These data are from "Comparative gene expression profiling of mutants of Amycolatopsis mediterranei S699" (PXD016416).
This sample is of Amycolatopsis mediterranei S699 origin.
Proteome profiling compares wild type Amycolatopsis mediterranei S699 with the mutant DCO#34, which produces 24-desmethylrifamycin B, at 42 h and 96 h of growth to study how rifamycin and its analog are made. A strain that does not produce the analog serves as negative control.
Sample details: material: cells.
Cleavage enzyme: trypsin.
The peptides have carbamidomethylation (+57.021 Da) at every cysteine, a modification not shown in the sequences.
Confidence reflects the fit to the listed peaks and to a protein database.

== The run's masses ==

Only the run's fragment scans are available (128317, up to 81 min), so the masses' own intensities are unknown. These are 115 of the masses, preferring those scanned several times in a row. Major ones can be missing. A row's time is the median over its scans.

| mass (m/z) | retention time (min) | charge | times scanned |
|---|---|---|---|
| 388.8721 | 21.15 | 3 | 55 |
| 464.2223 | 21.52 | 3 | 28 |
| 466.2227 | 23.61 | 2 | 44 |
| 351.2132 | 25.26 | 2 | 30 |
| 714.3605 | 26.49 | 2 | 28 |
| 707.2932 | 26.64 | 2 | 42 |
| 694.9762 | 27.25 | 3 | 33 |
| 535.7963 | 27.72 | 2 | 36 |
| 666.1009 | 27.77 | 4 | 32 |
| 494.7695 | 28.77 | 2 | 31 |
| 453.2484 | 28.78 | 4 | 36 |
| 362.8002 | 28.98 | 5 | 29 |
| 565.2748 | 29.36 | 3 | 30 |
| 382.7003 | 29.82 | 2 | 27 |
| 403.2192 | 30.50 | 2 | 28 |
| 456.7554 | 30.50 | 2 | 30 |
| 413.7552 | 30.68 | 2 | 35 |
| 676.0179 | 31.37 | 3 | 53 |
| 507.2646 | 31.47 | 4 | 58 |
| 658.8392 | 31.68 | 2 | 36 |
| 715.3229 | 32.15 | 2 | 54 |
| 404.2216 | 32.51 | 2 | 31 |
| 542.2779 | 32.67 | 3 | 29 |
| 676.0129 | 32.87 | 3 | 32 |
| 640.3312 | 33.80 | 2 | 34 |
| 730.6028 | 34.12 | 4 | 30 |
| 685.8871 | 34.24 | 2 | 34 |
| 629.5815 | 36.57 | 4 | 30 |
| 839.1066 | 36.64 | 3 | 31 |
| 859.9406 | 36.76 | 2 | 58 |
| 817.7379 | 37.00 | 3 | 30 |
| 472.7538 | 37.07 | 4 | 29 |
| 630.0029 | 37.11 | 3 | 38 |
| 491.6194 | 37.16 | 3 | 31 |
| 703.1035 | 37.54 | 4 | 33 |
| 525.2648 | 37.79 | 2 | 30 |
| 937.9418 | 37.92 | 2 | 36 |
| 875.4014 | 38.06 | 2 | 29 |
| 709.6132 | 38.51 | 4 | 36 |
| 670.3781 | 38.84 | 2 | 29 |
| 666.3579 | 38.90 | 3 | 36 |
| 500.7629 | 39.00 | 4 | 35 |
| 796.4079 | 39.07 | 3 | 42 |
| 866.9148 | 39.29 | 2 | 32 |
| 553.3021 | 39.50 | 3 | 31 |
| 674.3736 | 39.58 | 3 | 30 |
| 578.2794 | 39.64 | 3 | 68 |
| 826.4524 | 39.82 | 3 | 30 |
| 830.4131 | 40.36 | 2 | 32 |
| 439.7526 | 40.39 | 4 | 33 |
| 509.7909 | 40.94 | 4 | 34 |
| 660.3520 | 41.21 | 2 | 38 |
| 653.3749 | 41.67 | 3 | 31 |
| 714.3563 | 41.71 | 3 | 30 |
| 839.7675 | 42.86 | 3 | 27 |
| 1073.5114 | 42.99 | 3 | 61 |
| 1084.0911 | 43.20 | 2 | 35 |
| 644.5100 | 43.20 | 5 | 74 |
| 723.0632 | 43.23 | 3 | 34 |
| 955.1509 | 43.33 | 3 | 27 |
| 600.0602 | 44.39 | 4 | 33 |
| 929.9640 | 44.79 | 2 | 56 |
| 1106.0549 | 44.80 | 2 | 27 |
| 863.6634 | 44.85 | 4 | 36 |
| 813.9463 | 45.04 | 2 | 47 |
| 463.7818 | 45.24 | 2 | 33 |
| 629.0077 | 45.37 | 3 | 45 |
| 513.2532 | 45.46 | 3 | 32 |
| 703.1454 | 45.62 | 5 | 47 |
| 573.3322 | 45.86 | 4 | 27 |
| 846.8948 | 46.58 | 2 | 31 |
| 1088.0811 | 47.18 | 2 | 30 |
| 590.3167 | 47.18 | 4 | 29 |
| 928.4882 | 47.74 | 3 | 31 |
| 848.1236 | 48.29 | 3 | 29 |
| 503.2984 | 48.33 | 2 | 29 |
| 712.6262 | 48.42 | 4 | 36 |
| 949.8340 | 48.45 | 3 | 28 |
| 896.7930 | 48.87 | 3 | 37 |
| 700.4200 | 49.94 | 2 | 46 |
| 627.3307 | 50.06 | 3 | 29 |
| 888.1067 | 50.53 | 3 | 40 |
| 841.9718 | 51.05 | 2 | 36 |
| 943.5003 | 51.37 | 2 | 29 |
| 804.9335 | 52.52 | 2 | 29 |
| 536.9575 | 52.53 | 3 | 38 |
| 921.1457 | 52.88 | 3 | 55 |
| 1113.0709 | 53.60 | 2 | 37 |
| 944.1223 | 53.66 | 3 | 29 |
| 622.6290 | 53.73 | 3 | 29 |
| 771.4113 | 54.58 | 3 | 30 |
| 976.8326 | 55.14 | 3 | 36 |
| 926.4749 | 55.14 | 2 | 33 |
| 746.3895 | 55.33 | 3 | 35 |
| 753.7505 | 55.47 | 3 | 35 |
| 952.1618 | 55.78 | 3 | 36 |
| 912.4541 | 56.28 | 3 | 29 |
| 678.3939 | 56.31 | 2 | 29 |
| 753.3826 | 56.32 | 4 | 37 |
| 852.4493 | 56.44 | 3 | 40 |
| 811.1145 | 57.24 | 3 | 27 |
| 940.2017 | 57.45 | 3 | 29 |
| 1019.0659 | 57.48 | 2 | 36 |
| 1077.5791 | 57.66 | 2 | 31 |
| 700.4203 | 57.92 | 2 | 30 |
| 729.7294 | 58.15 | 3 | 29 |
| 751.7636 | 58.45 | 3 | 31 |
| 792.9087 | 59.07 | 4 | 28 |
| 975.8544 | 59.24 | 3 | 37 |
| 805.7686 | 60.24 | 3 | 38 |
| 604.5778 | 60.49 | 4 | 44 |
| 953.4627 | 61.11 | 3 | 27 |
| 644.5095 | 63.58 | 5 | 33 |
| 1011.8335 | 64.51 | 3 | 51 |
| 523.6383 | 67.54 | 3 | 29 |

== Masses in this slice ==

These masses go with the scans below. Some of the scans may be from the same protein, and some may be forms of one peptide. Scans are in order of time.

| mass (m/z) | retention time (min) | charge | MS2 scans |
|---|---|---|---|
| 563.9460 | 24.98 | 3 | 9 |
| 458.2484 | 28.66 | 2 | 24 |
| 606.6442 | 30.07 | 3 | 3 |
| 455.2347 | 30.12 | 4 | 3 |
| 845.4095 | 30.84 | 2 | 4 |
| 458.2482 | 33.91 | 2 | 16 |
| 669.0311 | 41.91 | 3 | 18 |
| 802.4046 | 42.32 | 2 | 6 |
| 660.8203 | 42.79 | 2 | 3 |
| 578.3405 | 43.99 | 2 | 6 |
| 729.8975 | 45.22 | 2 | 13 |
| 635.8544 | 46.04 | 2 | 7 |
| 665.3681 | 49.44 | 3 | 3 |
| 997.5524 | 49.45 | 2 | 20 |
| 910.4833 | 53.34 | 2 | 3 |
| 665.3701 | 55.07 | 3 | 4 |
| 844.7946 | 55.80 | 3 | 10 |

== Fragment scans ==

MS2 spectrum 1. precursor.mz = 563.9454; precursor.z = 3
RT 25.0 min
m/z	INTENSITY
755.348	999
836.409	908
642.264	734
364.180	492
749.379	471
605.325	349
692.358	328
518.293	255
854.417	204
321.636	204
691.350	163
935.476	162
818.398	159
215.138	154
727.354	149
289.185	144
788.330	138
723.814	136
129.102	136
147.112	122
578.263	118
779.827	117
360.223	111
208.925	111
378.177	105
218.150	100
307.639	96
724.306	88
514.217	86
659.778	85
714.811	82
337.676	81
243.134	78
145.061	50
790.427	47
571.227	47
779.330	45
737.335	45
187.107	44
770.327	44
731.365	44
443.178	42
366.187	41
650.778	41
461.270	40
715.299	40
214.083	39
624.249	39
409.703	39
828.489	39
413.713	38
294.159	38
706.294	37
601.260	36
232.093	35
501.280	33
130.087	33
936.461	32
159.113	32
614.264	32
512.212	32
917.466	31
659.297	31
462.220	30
Assignments: 147.112: y1, 218.150: y2, 289.185: y3, 360.223: y4, 461.270: y5, 518.293: y6, 605.325: y7, 692.358: y8, 749.379: y9, 836.409: y10, 935.476: y11, 571.227: b6, 642.264: b7, 321.636: b7(2+), 755.348: b8, 378.177: b8(2+), 854.417: b9, 129.102: y1-H2O, 130.087: y1-NH3, 294.159: y7-H2O(2+), 337.676: y8-H2O(2+), 731.365: y9-H2O, 366.187: y9-H2O(2+), 818.398: y10-H2O, 409.703: y10-H2O(2+), 917.466: y11-H2O, 578.263: b7-CH4SO, 624.249: b7-H2O, 691.350: b8-CH4SO, 737.335: b8-H2O, 462.220: b10-H2O(2+), 727.354: a8, 145.061: SG internal, 159.113: VS-CO internal, 187.107: VS internal, 214.083: SGS-H2O internal, 232.093: SGS internal
Potential peptides:
1) TM[Oxidation]GHAGAIVSGSSGTAAAK | confident
From: Succinate--CoA ligase [ADP-forming] subunit alpha (sucD, A0A9R0U686)

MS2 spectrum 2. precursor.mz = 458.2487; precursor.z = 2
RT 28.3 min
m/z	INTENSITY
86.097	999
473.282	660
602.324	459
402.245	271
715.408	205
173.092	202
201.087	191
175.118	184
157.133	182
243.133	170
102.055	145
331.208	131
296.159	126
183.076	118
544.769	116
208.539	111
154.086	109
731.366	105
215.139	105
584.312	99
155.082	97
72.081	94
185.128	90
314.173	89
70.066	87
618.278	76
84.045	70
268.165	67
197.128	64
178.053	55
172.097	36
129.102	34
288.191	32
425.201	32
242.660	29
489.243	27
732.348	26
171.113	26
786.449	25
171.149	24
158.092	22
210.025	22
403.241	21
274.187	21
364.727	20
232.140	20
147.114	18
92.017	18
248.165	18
Assignments: 175.118: y1, 274.187: y2, 331.208: y3, 402.245: y4, 473.282: y5, 602.324: y6, 715.408: y7, 786.449: y8, 201.087: b2, 314.173: b3, 158.092: y1-NH3, 584.312: y6-H2O, 183.076: b2-H2O, 296.159: b3-H2O, 425.201: b4-H2O, 102.055: a1, 173.092: a2, 157.133: AL-CO internal, 185.128: AL internal, 215.139: LE-CO internal, 243.133: LE internal, 72.081: Imm-V, 84.045: Imm-E-H2O, 86.097: Imm-L/I
Potential peptides:
1) EALEAAGVR | confident
From: Succinate--CoA ligase [ADP-forming] subunit alpha (sucD, A0A9R0U686)

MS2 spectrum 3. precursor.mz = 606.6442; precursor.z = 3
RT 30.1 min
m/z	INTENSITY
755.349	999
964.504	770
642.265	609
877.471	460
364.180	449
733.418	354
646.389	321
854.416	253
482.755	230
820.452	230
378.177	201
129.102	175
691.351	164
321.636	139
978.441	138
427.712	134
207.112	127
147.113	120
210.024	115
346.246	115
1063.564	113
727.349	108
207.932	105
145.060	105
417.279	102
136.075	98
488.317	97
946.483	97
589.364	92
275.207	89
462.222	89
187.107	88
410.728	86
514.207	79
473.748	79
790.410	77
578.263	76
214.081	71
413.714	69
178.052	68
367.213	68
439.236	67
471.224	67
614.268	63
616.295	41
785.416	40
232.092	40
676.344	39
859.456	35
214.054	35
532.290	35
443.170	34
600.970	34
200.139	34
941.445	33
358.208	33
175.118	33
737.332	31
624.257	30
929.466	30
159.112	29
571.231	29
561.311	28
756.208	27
Compared with scan 1, the neutral mass is about 128.10 Da heavier. The peaks in common include that scan's b6, b7, b7(2+), b8, b8(2+), b9 and y1. Moved by the same mass: scan 1's y2 to 346.246 (y3 here), y3 to 417.279 (y4 here), y4 to 488.317 (y5 here), y5 to 589.364 (y6 here), y6 to 646.389 (y7 here).
Assignments: 147.113: y1, 275.207: y2, 346.246: y3, 417.279: y4, 488.317: y5, 589.364: y6, 646.389: y7, 733.418: y8, 367.213: y8(2+), 820.452: y9, 410.728: y9(2+), 877.471: y10, 439.236: y10(2+), 964.504: y11, 482.755: y11(2+), 1063.564: y12, 532.290: y12(2+), 785.416: y18(2+), 443.170: b4, 514.207: b5, 571.231: b6, 642.265: b7, 321.636: b7(2+), 755.349: b8, 378.177: b8(2+), 854.416: b9, 427.712: b9(2+), 941.445: b10, 471.224: b10(2+), 129.102: y1-H2O, 358.208: y8-H2O(2+), 859.456: y10-H2O, 946.483: y11-H2O, 473.748: y11-H2O(2+), 578.263: b7-CH4SO, 624.257: b7-H2O, 691.351: b8-CH4SO, 737.332: b8-H2O, 462.222: b10-H2O(2+), 614.268: a7, 727.349: a8, 600.970: precursor-NH3(3+), 145.060: SG internal, 159.112: VS-CO internal, 187.107: VS internal, 200.139: AK internal, 214.081: SGS-H2O internal, 232.092: SGS internal
Potential peptides:
1) TM[Oxidation]GHAGAIVSGSSGTAAAKK | confident
From: Succinate--CoA ligase [ADP-forming] subunit alpha (sucD, A0A9R0U686)

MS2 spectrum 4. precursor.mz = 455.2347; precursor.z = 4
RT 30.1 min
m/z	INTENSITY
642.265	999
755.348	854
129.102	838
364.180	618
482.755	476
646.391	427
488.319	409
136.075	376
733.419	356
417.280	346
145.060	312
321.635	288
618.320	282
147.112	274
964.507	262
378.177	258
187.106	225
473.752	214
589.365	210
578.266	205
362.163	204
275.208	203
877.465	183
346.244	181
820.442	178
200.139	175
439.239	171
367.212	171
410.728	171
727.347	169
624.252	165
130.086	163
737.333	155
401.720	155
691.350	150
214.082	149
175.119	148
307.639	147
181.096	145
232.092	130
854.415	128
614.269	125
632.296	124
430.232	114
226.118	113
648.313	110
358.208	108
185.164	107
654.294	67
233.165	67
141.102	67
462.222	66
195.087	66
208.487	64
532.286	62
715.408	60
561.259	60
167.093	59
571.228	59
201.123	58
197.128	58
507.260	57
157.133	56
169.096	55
The same neutral mass as scan 3, in a different charge state and at about the same time. Shared peaks include that scan's y8(2+), y9, y9(2+), y10, y10(2+), y11, y11(2+) and y12(2+).
Assignments: 147.112: y1, 275.208: y2, 346.244: y3, 417.280: y4, 488.319: y5, 589.365: y6, 197.128: y6(3+), 646.391: y7, 733.419: y8, 367.212: y8(2+), 820.442: y9, 410.728: y9(2+), 877.465: y10, 439.239: y10(2+), 964.507: y11, 482.755: y11(2+), 532.286: y12(2+), 571.228: b6, 642.265: b7, 321.635: b7(2+), 755.348: b8, 378.177: b8(2+), 854.415: b9, 129.102: y1-H2O, 130.086: y1-NH3, 715.408: y8-H2O, 358.208: y8-H2O(2+), 401.720: y9-H2O(2+), 430.232: y10-H2O(2+), 473.752: y11-H2O(2+), 578.266: b7-CH4SO, 624.252: b7-H2O, 691.350: b8-CH4SO, 737.333: b8-H2O, 462.222: b10-H2O(2+), 614.269: a7, 145.060: SG internal, 167.093: GH-CO internal, 169.096: VS-H2O internal, 187.106: VS internal, 195.087: GH internal, 200.139: AK internal, 214.082: SGS-H2O internal, 232.092: SGS internal
Potential peptides:
1) TM[Oxidation]GHAGAIVSGSSGTAAAKK | confident
From: Succinate--CoA ligase [ADP-forming] subunit alpha (sucD, A0A9R0U686)

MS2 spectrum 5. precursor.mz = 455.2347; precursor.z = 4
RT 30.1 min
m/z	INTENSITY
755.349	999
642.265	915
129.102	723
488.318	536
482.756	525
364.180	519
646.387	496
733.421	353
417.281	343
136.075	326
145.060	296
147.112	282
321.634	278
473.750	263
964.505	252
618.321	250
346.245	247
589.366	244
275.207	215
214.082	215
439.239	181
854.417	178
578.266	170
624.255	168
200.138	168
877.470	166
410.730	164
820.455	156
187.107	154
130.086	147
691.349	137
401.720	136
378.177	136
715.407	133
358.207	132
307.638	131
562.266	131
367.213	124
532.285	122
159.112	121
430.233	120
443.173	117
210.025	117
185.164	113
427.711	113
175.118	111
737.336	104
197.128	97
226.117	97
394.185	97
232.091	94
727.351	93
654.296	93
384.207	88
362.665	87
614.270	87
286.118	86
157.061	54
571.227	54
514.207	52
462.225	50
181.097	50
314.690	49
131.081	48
Same precursor as scan 4 and at about the same time. Recurring here: that scan's y8(2+), y9, y9(2+), y10, y10(2+), y11, y11(2+) and y12(2+).
Assignments: 147.112: y1, 275.207: y2, 346.245: y3, 417.281: y4, 488.318: y5, 589.366: y6, 197.128: y6(3+), 646.387: y7, 733.421: y8, 367.213: y8(2+), 820.455: y9, 410.730: y9(2+), 877.470: y10, 439.239: y10(2+), 964.505: y11, 482.756: y11(2+), 532.285: y12(2+), 443.173: b4, 514.207: b5, 571.227: b6, 286.118: b6(2+), 642.265: b7, 321.634: b7(2+), 755.349: b8, 378.177: b8(2+), 854.417: b9, 427.711: b9(2+), 129.102: y1-H2O, 130.086: y1-NH3, 314.690: y7-H2O(2+), 715.407: y8-H2O, 358.207: y8-H2O(2+), 401.720: y9-H2O(2+), 430.233: y10-H2O(2+), 473.750: y11-H2O(2+), 578.266: b7-CH4SO, 624.255: b7-H2O, 691.349: b8-CH4SO, 737.336: b8-H2O, 462.225: b10-H2O(2+), 614.270: a7, 727.351: a8, 145.060: SG internal, 159.112: VS-CO internal, 187.107: VS internal, 200.138: AK internal, 214.082: SGS-H2O internal, 232.091: SGS internal
Potential peptides:
1) TM[Oxidation]GHAGAIVSGSSGTAAAKK | confident
From: Succinate--CoA ligase [ADP-forming] subunit alpha (sucD, A0A9R0U686)

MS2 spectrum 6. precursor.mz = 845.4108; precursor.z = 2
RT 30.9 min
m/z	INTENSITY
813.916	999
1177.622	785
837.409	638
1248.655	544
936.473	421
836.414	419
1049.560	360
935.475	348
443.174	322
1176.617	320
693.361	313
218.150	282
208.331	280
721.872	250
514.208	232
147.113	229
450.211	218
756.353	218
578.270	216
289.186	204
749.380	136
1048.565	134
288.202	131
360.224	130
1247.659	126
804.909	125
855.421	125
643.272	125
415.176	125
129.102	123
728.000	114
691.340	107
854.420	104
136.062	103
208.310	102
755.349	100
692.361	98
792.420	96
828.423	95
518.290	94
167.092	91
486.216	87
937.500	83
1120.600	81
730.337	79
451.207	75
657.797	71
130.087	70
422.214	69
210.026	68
The same neutral mass as scan 1, in a different charge state, but 6 min later. Shared peaks include scan 1's y2, y3, y4, y6, y8, y9, y10 and y11.
Assignments: 147.113: y1, 218.150: y2, 289.186: y3, 360.224: y4, 518.290: y6, 692.361: y8, 749.380: y9, 836.414: y10, 935.475: y11, 1048.565: y12, 1176.617: y14, 1247.659: y15, 443.174: b4, 514.208: b5, 755.349: b8, 854.420: b9, 129.102: y1-H2O, 130.087: y1-NH3, 450.211: b5-CH4SO, 578.270: b7-CH4SO, 415.176: a4, 486.216: a5
Potential peptides:
1) TM[Oxidation]GHAGAIVSGSSGTAAAK | probable
From: Succinate--CoA ligase [ADP-forming] subunit alpha (sucD, A0A9R0U686)

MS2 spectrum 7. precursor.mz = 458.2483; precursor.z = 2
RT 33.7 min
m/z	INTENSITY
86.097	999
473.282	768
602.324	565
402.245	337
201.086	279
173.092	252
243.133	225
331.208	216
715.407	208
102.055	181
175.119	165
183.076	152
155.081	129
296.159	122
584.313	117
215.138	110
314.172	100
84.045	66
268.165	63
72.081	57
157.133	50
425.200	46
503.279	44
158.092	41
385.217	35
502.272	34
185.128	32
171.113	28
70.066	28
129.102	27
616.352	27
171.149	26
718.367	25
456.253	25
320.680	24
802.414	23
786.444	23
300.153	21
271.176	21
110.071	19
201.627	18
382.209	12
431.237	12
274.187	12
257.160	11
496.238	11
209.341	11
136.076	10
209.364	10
Same precursor as scan 2, but 5 min later. Shared peaks include that scan's y1, y2, y3, y4, y5, y6, y7 and y8.
Assignments: 175.119: y1, 274.187: y2, 331.208: y3, 402.245: y4, 201.627: y4(2+), 473.282: y5, 602.324: y6, 715.407: y7, 786.444: y8, 201.086: b2, 314.172: b3, 158.092: y1-NH3, 257.160: y2-NH3, 385.217: y4-NH3, 456.253: y5-NH3, 584.313: y6-H2O, 183.076: b2-H2O, 296.159: b3-H2O, 425.200: b4-H2O, 496.238: b5-H2O, 102.055: a1, 173.092: a2, 157.133: AL-CO internal, 185.128: AL internal, 215.138: LE-CO internal, 243.133: LE internal, 72.081: Imm-V, 84.045: Imm-E-H2O, 86.097: Imm-L/I
Potential peptides:
1) EALEAAGVR | confident
From: Succinate--CoA ligase [ADP-forming] subunit alpha (sucD, A0A9R0U686)

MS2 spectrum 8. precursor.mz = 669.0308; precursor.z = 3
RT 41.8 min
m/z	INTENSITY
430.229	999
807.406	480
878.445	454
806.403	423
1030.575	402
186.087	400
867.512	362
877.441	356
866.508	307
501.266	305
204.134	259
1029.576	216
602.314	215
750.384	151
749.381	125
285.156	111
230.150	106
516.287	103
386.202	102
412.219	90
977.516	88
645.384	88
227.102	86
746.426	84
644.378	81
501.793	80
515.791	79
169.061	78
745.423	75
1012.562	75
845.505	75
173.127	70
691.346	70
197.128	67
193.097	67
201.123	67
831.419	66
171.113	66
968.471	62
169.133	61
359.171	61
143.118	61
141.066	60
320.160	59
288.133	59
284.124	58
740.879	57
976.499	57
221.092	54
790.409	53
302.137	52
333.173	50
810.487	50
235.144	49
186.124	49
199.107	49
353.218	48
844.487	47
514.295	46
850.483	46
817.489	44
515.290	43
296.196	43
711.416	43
Assignments: 204.134: y2, 333.173: y3, 430.229: y4, 501.266: y5, 602.314: y6, 749.381: y7, 806.403: y8, 877.441: y9, 186.087: b2, 285.156: b3, 386.202: b4, 514.295: b5, 866.508: b9, 1029.576: b10, 515.290: b10(2+), 186.124: y2-H2O, 412.219: y4-H2O, 169.061: b2-NH3, 143.118: VA-CO internal, 169.133: PV-CO internal, 171.113: VA internal, 173.127: VT-CO internal, 193.097: GY-CO internal, 197.128: PV internal, 199.107: PE-CO internal, 201.123: VT internal, 221.092: GY internal, 227.102: PE internal, 230.150: TK internal, 284.124: PEG internal, 296.196: PVV internal, 320.160: VGY internal, 353.218: PVVG internal
Potential peptides:
1) ANVTKPVVGYVAGFTAPEGK | confident
From: Succinate--CoA ligase [ADP-forming] subunit alpha (sucD, A0A9R0U686)

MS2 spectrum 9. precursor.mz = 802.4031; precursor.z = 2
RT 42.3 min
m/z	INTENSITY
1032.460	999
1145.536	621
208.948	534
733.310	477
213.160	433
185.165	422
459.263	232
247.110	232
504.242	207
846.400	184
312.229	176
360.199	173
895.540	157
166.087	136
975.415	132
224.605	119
Assignments: 504.242: y4, 733.310: y7, 846.400: y8, 1032.460: y10, 1145.536: y11, 213.160: b2, 312.229: b3, 459.263: b4, 185.165: a2, 247.110: VM[Oxidation] internal
Potential peptides:
1) VIVM[Oxidation]IGEIGGDAEER | confident
From: Succinate--CoA ligase [ADP-forming] subunit alpha (sucD, A0A9R0U686)

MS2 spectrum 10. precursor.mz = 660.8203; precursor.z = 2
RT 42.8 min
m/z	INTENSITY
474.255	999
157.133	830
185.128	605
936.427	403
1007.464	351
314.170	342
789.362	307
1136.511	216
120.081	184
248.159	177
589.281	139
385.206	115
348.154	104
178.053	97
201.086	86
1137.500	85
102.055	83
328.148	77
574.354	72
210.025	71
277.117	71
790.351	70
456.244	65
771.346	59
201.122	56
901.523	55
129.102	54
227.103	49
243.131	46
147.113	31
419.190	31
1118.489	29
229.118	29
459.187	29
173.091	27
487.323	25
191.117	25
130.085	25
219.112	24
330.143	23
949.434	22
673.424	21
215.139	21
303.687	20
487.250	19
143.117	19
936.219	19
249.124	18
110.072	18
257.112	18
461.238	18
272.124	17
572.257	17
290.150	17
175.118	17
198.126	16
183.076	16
Assignments: 147.113: y1, 248.159: y2, 474.255: y4, 589.281: y5, 789.362: y7, 936.427: y8, 1007.464: y9, 1136.511: y10, 185.128: b2, 314.170: b3, 385.206: b4, 129.102: y1-H2O, 130.085: y1-NH3, 456.244: y4-H2O, 572.257: y5-NH3, 771.346: y7-H2O, 1118.489: y10-H2O, 157.133: a2, 173.091: EA-CO internal, 183.076: EA-H2O internal, 191.117: AF-CO internal, 201.086: EA internal, 215.139: LE-CO internal, 219.112: AF internal, 227.103: PE internal, 243.131: LE internal, 249.124: FE-CO internal, 277.117: FE internal, 328.148: PET internal, 330.143: EAF-H2O internal, 348.154: EAF internal, 419.190: AFEA internal, 461.238: LEAF internal, 102.055: Imm-E, 120.081: Imm-F
Potential peptides:
1) ALEAFEADPETK | confident
From: Succinate--CoA ligase [ADP-forming] subunit alpha (sucD, A0A9R0U686)

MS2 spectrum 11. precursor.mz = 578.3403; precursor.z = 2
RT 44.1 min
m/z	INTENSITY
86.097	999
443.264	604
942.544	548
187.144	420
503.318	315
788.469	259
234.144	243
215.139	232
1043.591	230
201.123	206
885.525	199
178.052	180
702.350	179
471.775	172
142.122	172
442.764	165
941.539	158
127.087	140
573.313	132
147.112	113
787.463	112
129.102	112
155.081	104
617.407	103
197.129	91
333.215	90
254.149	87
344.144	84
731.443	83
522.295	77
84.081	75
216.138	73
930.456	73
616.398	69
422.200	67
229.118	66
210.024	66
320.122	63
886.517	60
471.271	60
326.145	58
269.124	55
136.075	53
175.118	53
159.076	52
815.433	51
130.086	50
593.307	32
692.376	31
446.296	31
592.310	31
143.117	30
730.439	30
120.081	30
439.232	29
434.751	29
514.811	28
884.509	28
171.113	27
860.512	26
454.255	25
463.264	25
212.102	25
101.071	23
Assignments: 147.112: y1, 234.144: y2, 333.215: y3, 446.296: y4, 503.318: y5, 616.398: y6, 730.439: y7, 787.463: y8, 884.509: y9, 442.764: y9(2+), 941.539: y10, 471.271: y10(2+), 215.139: b2, 129.102: y1-H2O, 130.086: y1-NH3, 216.138: y2-H2O, 197.129: b2-H2O, 254.149: b3-H2O, 692.376: b8-H2O, 187.144: a2, 127.087: GP-CO internal, 143.117: IG-CO internal, 155.081: GP internal, 159.076: TG internal, 171.113: IG internal, 212.102: GPG internal, 269.124: PGN internal, 326.145: GPGN internal, 439.232: PGNIG internal, 84.081: Imm-K-NH3, 86.097: Imm-L/I
Potential peptides:
1) ITGPGNIGLVSK | confident
From: Succinate--CoA ligase [ADP-forming] subunit alpha (sucD, A0A9R0U686)

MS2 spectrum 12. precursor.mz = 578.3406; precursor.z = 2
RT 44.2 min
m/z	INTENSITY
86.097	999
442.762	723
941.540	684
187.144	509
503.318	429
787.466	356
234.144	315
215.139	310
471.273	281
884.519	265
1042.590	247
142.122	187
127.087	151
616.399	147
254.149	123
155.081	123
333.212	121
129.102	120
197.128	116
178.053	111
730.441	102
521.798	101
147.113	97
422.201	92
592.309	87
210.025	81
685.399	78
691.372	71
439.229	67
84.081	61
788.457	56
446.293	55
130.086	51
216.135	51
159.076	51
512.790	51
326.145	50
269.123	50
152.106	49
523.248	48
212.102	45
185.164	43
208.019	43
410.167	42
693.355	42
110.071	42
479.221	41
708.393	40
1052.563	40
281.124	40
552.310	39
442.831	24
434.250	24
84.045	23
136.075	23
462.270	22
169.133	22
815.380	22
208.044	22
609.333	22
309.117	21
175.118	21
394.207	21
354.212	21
The same precursor as scan 11 and at about the same time. Shared peaks include scan 11's y5, y6, y7, y8, y9, y9(2+), y10 and y10(2+).
Assignments: 147.113: y1, 234.144: y2, 333.212: y3, 446.293: y4, 503.318: y5, 616.399: y6, 730.441: y7, 787.466: y8, 884.519: y9, 442.762: y9(2+), 941.540: y10, 471.273: y10(2+), 1042.590: y11, 521.798: y11(2+), 215.139: b2, 129.102: y1-H2O, 130.086: y1-NH3, 216.135: y2-H2O, 434.250: y9-NH3(2+), 462.270: y10-H2O(2+), 512.790: y11-H2O(2+), 197.128: b2-H2O, 254.149: b3-H2O, 523.248: b6-NH3, 693.355: b8-NH3, 187.144: a2, 127.087: GP-CO internal, 155.081: GP internal, 159.076: TG internal, 212.102: GPG internal, 269.123: PGN internal, 326.145: GPGN internal, 439.229: PGNIG internal, 552.310: PGNIGL internal, 84.081: Imm-K-NH3, 86.097: Imm-L/I
Potential peptides:
1) ITGPGNIGLVSK | confident
From: Succinate--CoA ligase [ADP-forming] subunit alpha (sucD, A0A9R0U686)

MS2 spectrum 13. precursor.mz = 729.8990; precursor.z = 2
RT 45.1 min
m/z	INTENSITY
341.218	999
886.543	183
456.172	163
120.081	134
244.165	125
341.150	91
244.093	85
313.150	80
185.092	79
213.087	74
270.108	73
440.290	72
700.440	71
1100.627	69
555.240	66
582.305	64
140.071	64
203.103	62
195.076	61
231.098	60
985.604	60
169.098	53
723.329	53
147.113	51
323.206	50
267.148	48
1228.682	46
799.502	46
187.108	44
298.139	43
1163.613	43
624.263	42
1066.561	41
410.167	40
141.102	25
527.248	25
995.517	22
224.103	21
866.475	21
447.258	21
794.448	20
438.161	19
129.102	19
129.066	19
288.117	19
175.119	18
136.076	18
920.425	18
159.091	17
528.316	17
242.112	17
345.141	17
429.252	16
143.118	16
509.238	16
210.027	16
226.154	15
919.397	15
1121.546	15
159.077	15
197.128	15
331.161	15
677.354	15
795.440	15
Assignments: 147.113: y1, 244.165: y2, 341.218: y3, 440.290: y4, 700.440: y6, 799.502: y7, 886.543: y8, 985.604: y9, 1100.627: y10, 1228.682: y12, 231.098: b2, 288.117: b3, 129.102: y1-H2O, 226.154: y2-H2O, 323.206: y3-H2O, 213.087: b2-H2O, 270.108: b3-H2O, 341.150: b4-H2O, 456.172: b5-H2O, 555.240: b6-H2O, 203.103: a2, 129.066: GA internal, 159.077: TG internal, 169.098: VS-H2O internal, 187.108: VS internal, 197.128: VP internal, 244.093: GAD internal, 345.141: TGAD internal, 447.258: SVIF internal, 120.081: Imm-F
Potential peptides:
1) ETGADVSVIFVPPK | confident
From: Succinate--CoA ligase [ADP-forming] subunit alpha (sucD, A0A9R0U686)

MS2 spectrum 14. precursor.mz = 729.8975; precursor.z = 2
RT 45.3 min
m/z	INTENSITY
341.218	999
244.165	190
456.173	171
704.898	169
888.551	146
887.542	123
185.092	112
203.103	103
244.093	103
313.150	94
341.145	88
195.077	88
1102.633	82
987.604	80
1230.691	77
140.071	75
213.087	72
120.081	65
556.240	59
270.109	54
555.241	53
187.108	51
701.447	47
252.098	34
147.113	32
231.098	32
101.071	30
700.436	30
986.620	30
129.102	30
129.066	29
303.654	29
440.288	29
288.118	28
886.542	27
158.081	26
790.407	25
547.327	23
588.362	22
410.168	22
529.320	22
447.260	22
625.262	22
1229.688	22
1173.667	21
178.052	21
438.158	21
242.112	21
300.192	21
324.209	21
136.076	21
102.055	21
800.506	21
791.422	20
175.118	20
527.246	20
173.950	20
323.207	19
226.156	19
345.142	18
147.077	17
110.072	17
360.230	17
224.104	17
The same precursor as scan 13 and at about the same time. Shared peaks include scan 13's b2, b3, y1, y2, y3, y4, y6 and y8.
Assignments: 147.113: y1, 244.165: y2, 341.218: y3, 440.288: y4, 700.436: y6, 886.542: y8, 231.098: b2, 288.118: b3, 129.102: y1-H2O, 226.156: y2-H2O, 323.207: y3-H2O, 213.087: b2-H2O, 270.109: b3-H2O, 341.145: b4-H2O, 456.173: b5-H2O, 555.241: b6-H2O, 102.055: a1, 203.103: a2, 101.071: GA-CO internal, 129.066: GA internal, 187.108: VS internal, 244.093: GAD internal, 300.192: SVI internal, 345.142: TGAD internal, 360.230: VIF internal, 447.260: SVIF internal, 120.081: Imm-F
Potential peptides:
1) ETGADVSVIFVPPK | confident
From: Succinate--CoA ligase [ADP-forming] subunit alpha (sucD, A0A9R0U686)

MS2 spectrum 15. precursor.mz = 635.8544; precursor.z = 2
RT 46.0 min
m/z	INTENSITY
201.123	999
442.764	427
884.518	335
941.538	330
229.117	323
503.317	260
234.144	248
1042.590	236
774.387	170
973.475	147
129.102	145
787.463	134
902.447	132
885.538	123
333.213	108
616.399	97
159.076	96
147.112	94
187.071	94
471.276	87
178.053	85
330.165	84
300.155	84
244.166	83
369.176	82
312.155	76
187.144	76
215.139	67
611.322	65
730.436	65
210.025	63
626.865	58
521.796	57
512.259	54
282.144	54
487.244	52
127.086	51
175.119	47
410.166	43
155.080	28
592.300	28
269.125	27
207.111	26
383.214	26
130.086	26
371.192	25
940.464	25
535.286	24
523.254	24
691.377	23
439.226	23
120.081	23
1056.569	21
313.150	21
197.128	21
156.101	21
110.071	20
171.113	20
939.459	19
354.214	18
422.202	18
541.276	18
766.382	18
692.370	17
Relative to scan 12, this peptide measures about 115.03 Da heavier. Recurring here: that scan's y7, y8, y9, y9(2+), y10, y10(2+), y11 and y11(2+). Moved by the same mass: scan 12's b2 to 330.165 (b3 here).
Assignments: 147.112: y1, 234.144: y2, 333.213: y3, 503.317: y5, 616.399: y6, 730.436: y7, 787.463: y8, 884.518: y9, 442.764: y9(2+), 941.538: y10, 471.276: y10(2+), 1042.590: y11, 521.796: y11(2+), 229.117: b2, 330.165: b3, 129.102: y1-H2O, 130.086: y1-NH3, 312.155: b3-H2O, 369.176: b4-H2O, 523.254: b6-H2O, 201.123: a2, 127.086: GP-CO internal, 155.080: GP internal, 159.076: TG internal, 171.113: IG internal, 187.144: IT-CO internal, 197.128: IT-H2O internal, 215.139: IT internal, 269.125: PGN internal, 313.150: TGPG internal, 439.226: PGNIG internal
Potential peptides:
1) DITGPGNIGLVSK | confident
From: Succinate--CoA ligase [ADP-forming] subunit alpha (sucD, A0A9R0U686)

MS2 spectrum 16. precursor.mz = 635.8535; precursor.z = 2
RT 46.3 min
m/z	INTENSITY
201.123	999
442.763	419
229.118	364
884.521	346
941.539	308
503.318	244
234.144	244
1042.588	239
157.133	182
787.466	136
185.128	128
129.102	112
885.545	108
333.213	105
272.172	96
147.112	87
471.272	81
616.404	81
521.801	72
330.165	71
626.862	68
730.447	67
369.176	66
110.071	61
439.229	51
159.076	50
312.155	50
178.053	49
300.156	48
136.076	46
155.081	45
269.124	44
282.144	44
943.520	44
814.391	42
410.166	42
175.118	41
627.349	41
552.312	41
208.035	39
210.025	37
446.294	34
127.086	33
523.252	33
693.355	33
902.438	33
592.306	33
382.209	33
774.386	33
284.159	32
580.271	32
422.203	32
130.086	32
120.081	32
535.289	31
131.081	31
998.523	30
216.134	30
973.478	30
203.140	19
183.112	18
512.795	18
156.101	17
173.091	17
Same precursor as scan 15 and at about the same time. The peaks in common include that scan's y7, y8, y9, y9(2+), y10, y10(2+), y11 and y11(2+).
Assignments: 147.112: y1, 234.144: y2, 333.213: y3, 446.294: y4, 503.318: y5, 616.404: y6, 730.447: y7, 787.466: y8, 884.521: y9, 442.763: y9(2+), 941.539: y10, 471.272: y10(2+), 1042.588: y11, 521.801: y11(2+), 229.118: b2, 330.165: b3, 129.102: y1-H2O, 130.086: y1-NH3, 216.134: y2-H2O, 512.795: y11-H2O(2+), 312.155: b3-H2O, 369.176: b4-H2O, 523.252: b6-H2O, 201.123: a2, 127.086: GP-CO internal, 131.081: TG-CO internal, 155.081: GP internal, 159.076: TG internal, 269.124: PGN internal, 382.209: PGNI internal, 439.229: PGNIG internal, 552.312: PGNIGL internal
Potential peptides:
1) DITGPGNIGLVSK | confident
From: Succinate--CoA ligase [ADP-forming] subunit alpha (sucD, A0A9R0U686)

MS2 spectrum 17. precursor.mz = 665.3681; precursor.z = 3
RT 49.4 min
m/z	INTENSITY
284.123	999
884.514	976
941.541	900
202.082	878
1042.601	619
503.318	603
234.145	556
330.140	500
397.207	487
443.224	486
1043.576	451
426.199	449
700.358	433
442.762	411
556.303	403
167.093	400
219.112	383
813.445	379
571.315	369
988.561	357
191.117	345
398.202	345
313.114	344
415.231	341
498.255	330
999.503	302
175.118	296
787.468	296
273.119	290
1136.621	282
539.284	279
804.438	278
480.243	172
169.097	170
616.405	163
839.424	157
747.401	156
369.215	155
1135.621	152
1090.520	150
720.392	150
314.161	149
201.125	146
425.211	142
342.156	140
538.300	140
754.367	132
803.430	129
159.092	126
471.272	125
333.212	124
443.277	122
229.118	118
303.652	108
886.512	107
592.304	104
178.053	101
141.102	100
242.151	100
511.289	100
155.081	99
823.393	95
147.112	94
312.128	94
Against scan 15, this peptide measures about 723.39 Da heavier. Shared peaks include scan 15's y5, y6, y8, y9, y9(2+), y10, y10(2+) and y11.
Assignments: 147.112: y1, 234.145: y2, 333.212: y3, 503.318: y5, 616.405: y6, 787.468: y8, 884.514: y9, 442.762: y9(2+), 941.541: y10, 471.272: y10(2+), 1042.601: y11, 202.082: b2, 273.119: b3, 330.140: b4, 443.224: b5, 556.303: b6, 839.424: b9, 312.128: b4-H2O, 313.114: b4-NH3, 425.211: b5-H2O, 426.199: b5-NH3, 538.300: b6-H2O, 539.284: b6-NH3, 415.231: a5, 141.102: PA-CO internal, 155.081: GP internal, 169.097: PA internal, 201.125: DI-CO internal, 229.118: DI internal, 242.151: AGI internal, 284.123: PAD internal, 369.215: ITGP internal, 397.207: IPAD internal, 498.255: PADIT internal
Potential peptides:
1) SNAGIIPADITGPGNIGLVSK | confident
From: Succinate--CoA ligase [ADP-forming] subunit alpha (sucD, A0A9R0U686)

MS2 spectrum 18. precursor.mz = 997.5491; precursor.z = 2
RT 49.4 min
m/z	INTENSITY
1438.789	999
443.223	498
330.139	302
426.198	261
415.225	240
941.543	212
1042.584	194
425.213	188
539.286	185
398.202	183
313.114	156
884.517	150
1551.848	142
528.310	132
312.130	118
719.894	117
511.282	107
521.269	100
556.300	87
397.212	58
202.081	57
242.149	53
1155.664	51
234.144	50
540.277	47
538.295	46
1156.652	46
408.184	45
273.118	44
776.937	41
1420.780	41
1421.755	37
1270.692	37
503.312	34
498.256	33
Same neutral mass as scan 17, in a different charge state and at about the same time. Recurring here: that scan's b4, b5, b6, y2, y5, y9, y10 and y11.
Assignments: 234.144: y2, 503.312: y5, 884.517: y9, 941.543: y10, 1042.584: y11, 1155.664: y12, 1270.692: y13, 1438.789: y15, 719.894: y15(2+), 1551.848: y16, 202.081: b2, 273.118: b3, 330.139: b4, 443.223: b5, 556.300: b6, 1420.780: y15-H2O, 1421.755: y15-NH3, 312.130: b4-H2O, 313.114: b4-NH3, 425.213: b5-H2O, 426.198: b5-NH3, 538.295: b6-H2O, 539.286: b6-NH3, 415.225: a5, 528.310: a6, 242.149: AGI internal, 498.256: PADIT internal
Potential peptides:
1) SNAGIIPADITGPGNIGLVSK | confident
From: Succinate--CoA ligase [ADP-forming] subunit alpha (sucD, A0A9R0U686)

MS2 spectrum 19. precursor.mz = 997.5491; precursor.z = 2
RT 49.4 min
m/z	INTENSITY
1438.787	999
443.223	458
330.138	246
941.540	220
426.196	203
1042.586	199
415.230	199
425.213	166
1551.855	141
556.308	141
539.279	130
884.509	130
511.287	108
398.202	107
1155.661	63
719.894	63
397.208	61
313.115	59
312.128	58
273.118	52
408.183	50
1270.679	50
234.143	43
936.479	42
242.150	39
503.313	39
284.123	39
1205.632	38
Same precursor as scan 18 and at about the same time. Recurring here: that scan's y9, y10, y11, y12, y13, y15, y15(2+) and y16.
Assignments: 234.143: y2, 503.313: y5, 884.509: y9, 941.540: y10, 1042.586: y11, 1155.661: y12, 1270.679: y13, 1438.787: y15, 719.894: y15(2+), 1551.855: y16, 273.118: b3, 330.138: b4, 443.223: b5, 556.308: b6, 312.128: b4-H2O, 313.115: b4-NH3, 425.213: b5-H2O, 426.196: b5-NH3, 539.279: b6-NH3, 415.230: a5, 242.150: AGI internal, 284.123: PAD internal, 397.208: IPAD internal
Potential peptides:
1) SNAGIIPADITGPGNIGLVSK | confident
From: Succinate--CoA ligase [ADP-forming] subunit alpha (sucD, A0A9R0U686)

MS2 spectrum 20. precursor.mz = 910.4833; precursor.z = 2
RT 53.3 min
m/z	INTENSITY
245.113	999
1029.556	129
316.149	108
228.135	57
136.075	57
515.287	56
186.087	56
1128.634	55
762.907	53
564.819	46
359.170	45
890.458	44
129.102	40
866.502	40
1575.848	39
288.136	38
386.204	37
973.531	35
Compared with scan 8, this peptide measures about 185.12 Da lighter. The peaks in common include that scan's b2, b4, b9, b10 and b10(2+). Moved by the same mass: that scan's y4 to 245.113 (y2 here), y5 to 316.149 (y3 here).
Assignments: 245.113: y2, 316.149: y3, 186.087: b2, 386.204: b4, 866.502: b9, 1029.556: b10, 515.287: b10(2+), 1128.634: b11, 564.819: b11(2+), 1575.848: b16, 228.135: VAG internal, 136.075: Imm-Y
Potential peptides:
1) ANVTKPVVGYVAGFTAPE | probable
From: Succinate--CoA ligase [ADP-forming] subunit alpha (sucD, A0A9R0U686)

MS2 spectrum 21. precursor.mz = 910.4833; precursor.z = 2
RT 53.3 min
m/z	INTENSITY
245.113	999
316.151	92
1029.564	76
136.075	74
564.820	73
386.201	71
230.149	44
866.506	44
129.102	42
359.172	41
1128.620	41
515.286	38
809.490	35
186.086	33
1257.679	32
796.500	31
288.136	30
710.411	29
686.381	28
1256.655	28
Same precursor as scan 20 and at about the same time. The peaks in common include that scan's b4, b9, b10, b10(2+), b11, b11(2+), y2 and y3.
Assignments: 245.113: y2, 316.151: y3, 186.086: b2, 386.201: b4, 710.411: b7, 809.490: b8, 866.506: b9, 1029.564: b10, 515.286: b10(2+), 1128.620: b11, 564.820: b11(2+), 230.149: TK internal, 136.075: Imm-Y
Potential peptides:
1) ANVTKPVVGYVAGFTAPE | confident
From: Succinate--CoA ligase [ADP-forming] subunit alpha (sucD, A0A9R0U686)

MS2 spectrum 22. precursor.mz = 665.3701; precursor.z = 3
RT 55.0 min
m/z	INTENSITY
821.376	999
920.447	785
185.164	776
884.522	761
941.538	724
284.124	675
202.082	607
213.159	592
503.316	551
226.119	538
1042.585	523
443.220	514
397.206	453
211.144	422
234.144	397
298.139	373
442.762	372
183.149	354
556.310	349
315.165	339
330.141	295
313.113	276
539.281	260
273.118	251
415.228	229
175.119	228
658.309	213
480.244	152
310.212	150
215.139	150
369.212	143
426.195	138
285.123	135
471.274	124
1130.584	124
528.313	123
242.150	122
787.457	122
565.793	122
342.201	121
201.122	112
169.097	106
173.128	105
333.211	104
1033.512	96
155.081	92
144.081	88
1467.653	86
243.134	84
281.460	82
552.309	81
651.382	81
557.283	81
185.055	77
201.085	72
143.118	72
Same neutral mass as scan 18, at another charge, but 6 min later. Recurring here: that scan's b4, b5, b6, y2, y5, y9, y10 and y11.
Assignments: 234.144: y2, 333.211: y3, 503.316: y5, 787.457: y8, 884.522: y9, 442.762: y9(2+), 941.538: y10, 471.274: y10(2+), 1042.585: y11, 202.082: b2, 273.118: b3, 330.141: b4, 443.220: b5, 556.310: b6, 215.139: y4-NH3(2+), 185.055: b2-NH3, 313.113: b4-NH3, 426.195: b5-NH3, 539.281: b6-NH3, 415.228: a5, 528.313: a6, 155.081: GP internal, 169.097: PA internal, 183.149: IP-CO internal, 185.164: LV-CO internal, 211.144: IP internal, 213.159: LV internal, 242.150: AGI internal, 284.124: PAD internal, 369.212: ITGP internal, 397.206: IPAD internal, 552.309: PGNIGL internal
Potential peptides:
1) SNAGIIPADITGPGNIGLVSK | confident
From: Succinate--CoA ligase [ADP-forming] subunit alpha (sucD, A0A9R0U686)

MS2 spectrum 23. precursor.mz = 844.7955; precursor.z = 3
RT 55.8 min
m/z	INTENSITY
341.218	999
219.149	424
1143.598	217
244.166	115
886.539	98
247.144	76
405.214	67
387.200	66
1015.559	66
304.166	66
Against scan 13, the neutral mass is about 1073.58 Da heavier. Shared peaks include that scan's y2, y3 and y8.
Assignments: 244.166: y2, 341.218: y3, 886.539: y8, 247.144: b2, 304.166: b3, 405.214: b4, 387.200: b4-H2O, 219.149: a2
Potential peptides:
1) VFGTVEEAIKETGADVSVIFVPPK | probable
From: Succinate--CoA ligase [ADP-forming] subunit alpha (sucD, A0A9R0U686)

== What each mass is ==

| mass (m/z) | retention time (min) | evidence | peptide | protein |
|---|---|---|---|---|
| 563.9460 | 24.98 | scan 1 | TM[Oxidation]GHAGAIVSGSSGTAAAK | sucD |
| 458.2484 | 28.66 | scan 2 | EALEAAGVR | sucD |
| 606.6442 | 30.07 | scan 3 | TM[Oxidation]GHAGAIVSGSSGTAAAKK | sucD |
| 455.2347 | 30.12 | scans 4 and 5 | TM[Oxidation]GHAGAIVSGSSGTAAAKK | sucD |
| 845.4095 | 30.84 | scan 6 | TM[Oxidation]GHAGAIVSGSSGTAAAK | sucD |
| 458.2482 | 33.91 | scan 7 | EALEAAGVR | sucD |
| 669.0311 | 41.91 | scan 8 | ANVTKPVVGYVAGFTAPEGK | sucD |
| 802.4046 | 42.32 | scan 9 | VIVM[Oxidation]IGEIGGDAEER | sucD |
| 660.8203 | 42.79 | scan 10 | ALEAFEADPETK | sucD |
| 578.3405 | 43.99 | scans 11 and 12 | ITGPGNIGLVSK | sucD |
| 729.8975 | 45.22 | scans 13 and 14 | ETGADVSVIFVPPK | sucD |
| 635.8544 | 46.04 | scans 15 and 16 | DITGPGNIGLVSK | sucD |
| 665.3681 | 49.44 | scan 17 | SNAGIIPADITGPGNIGLVSK | sucD |
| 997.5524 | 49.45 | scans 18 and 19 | SNAGIIPADITGPGNIGLVSK | sucD |
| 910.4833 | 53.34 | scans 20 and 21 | ANVTKPVVGYVAGFTAPE | sucD |
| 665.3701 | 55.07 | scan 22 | SNAGIIPADITGPGNIGLVSK | sucD |
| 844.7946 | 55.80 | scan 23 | VFGTVEEAIKETGADVSVIFVPPK | sucD |

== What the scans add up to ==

- Scans 1, 2, 3, 4, 5, 6, 7, 8, 9, 10, 11, 12, 13, 14, 15, 16, 17, 18, 19, 20, 21, 22 and 23: 12 peptides of Succinate--CoA ligase [ADP-forming] subunit alpha (sucD, A0A9R0U686). These scans cover residues 57-80, 139-159, 195-221 and 228-276 of its 296 residues.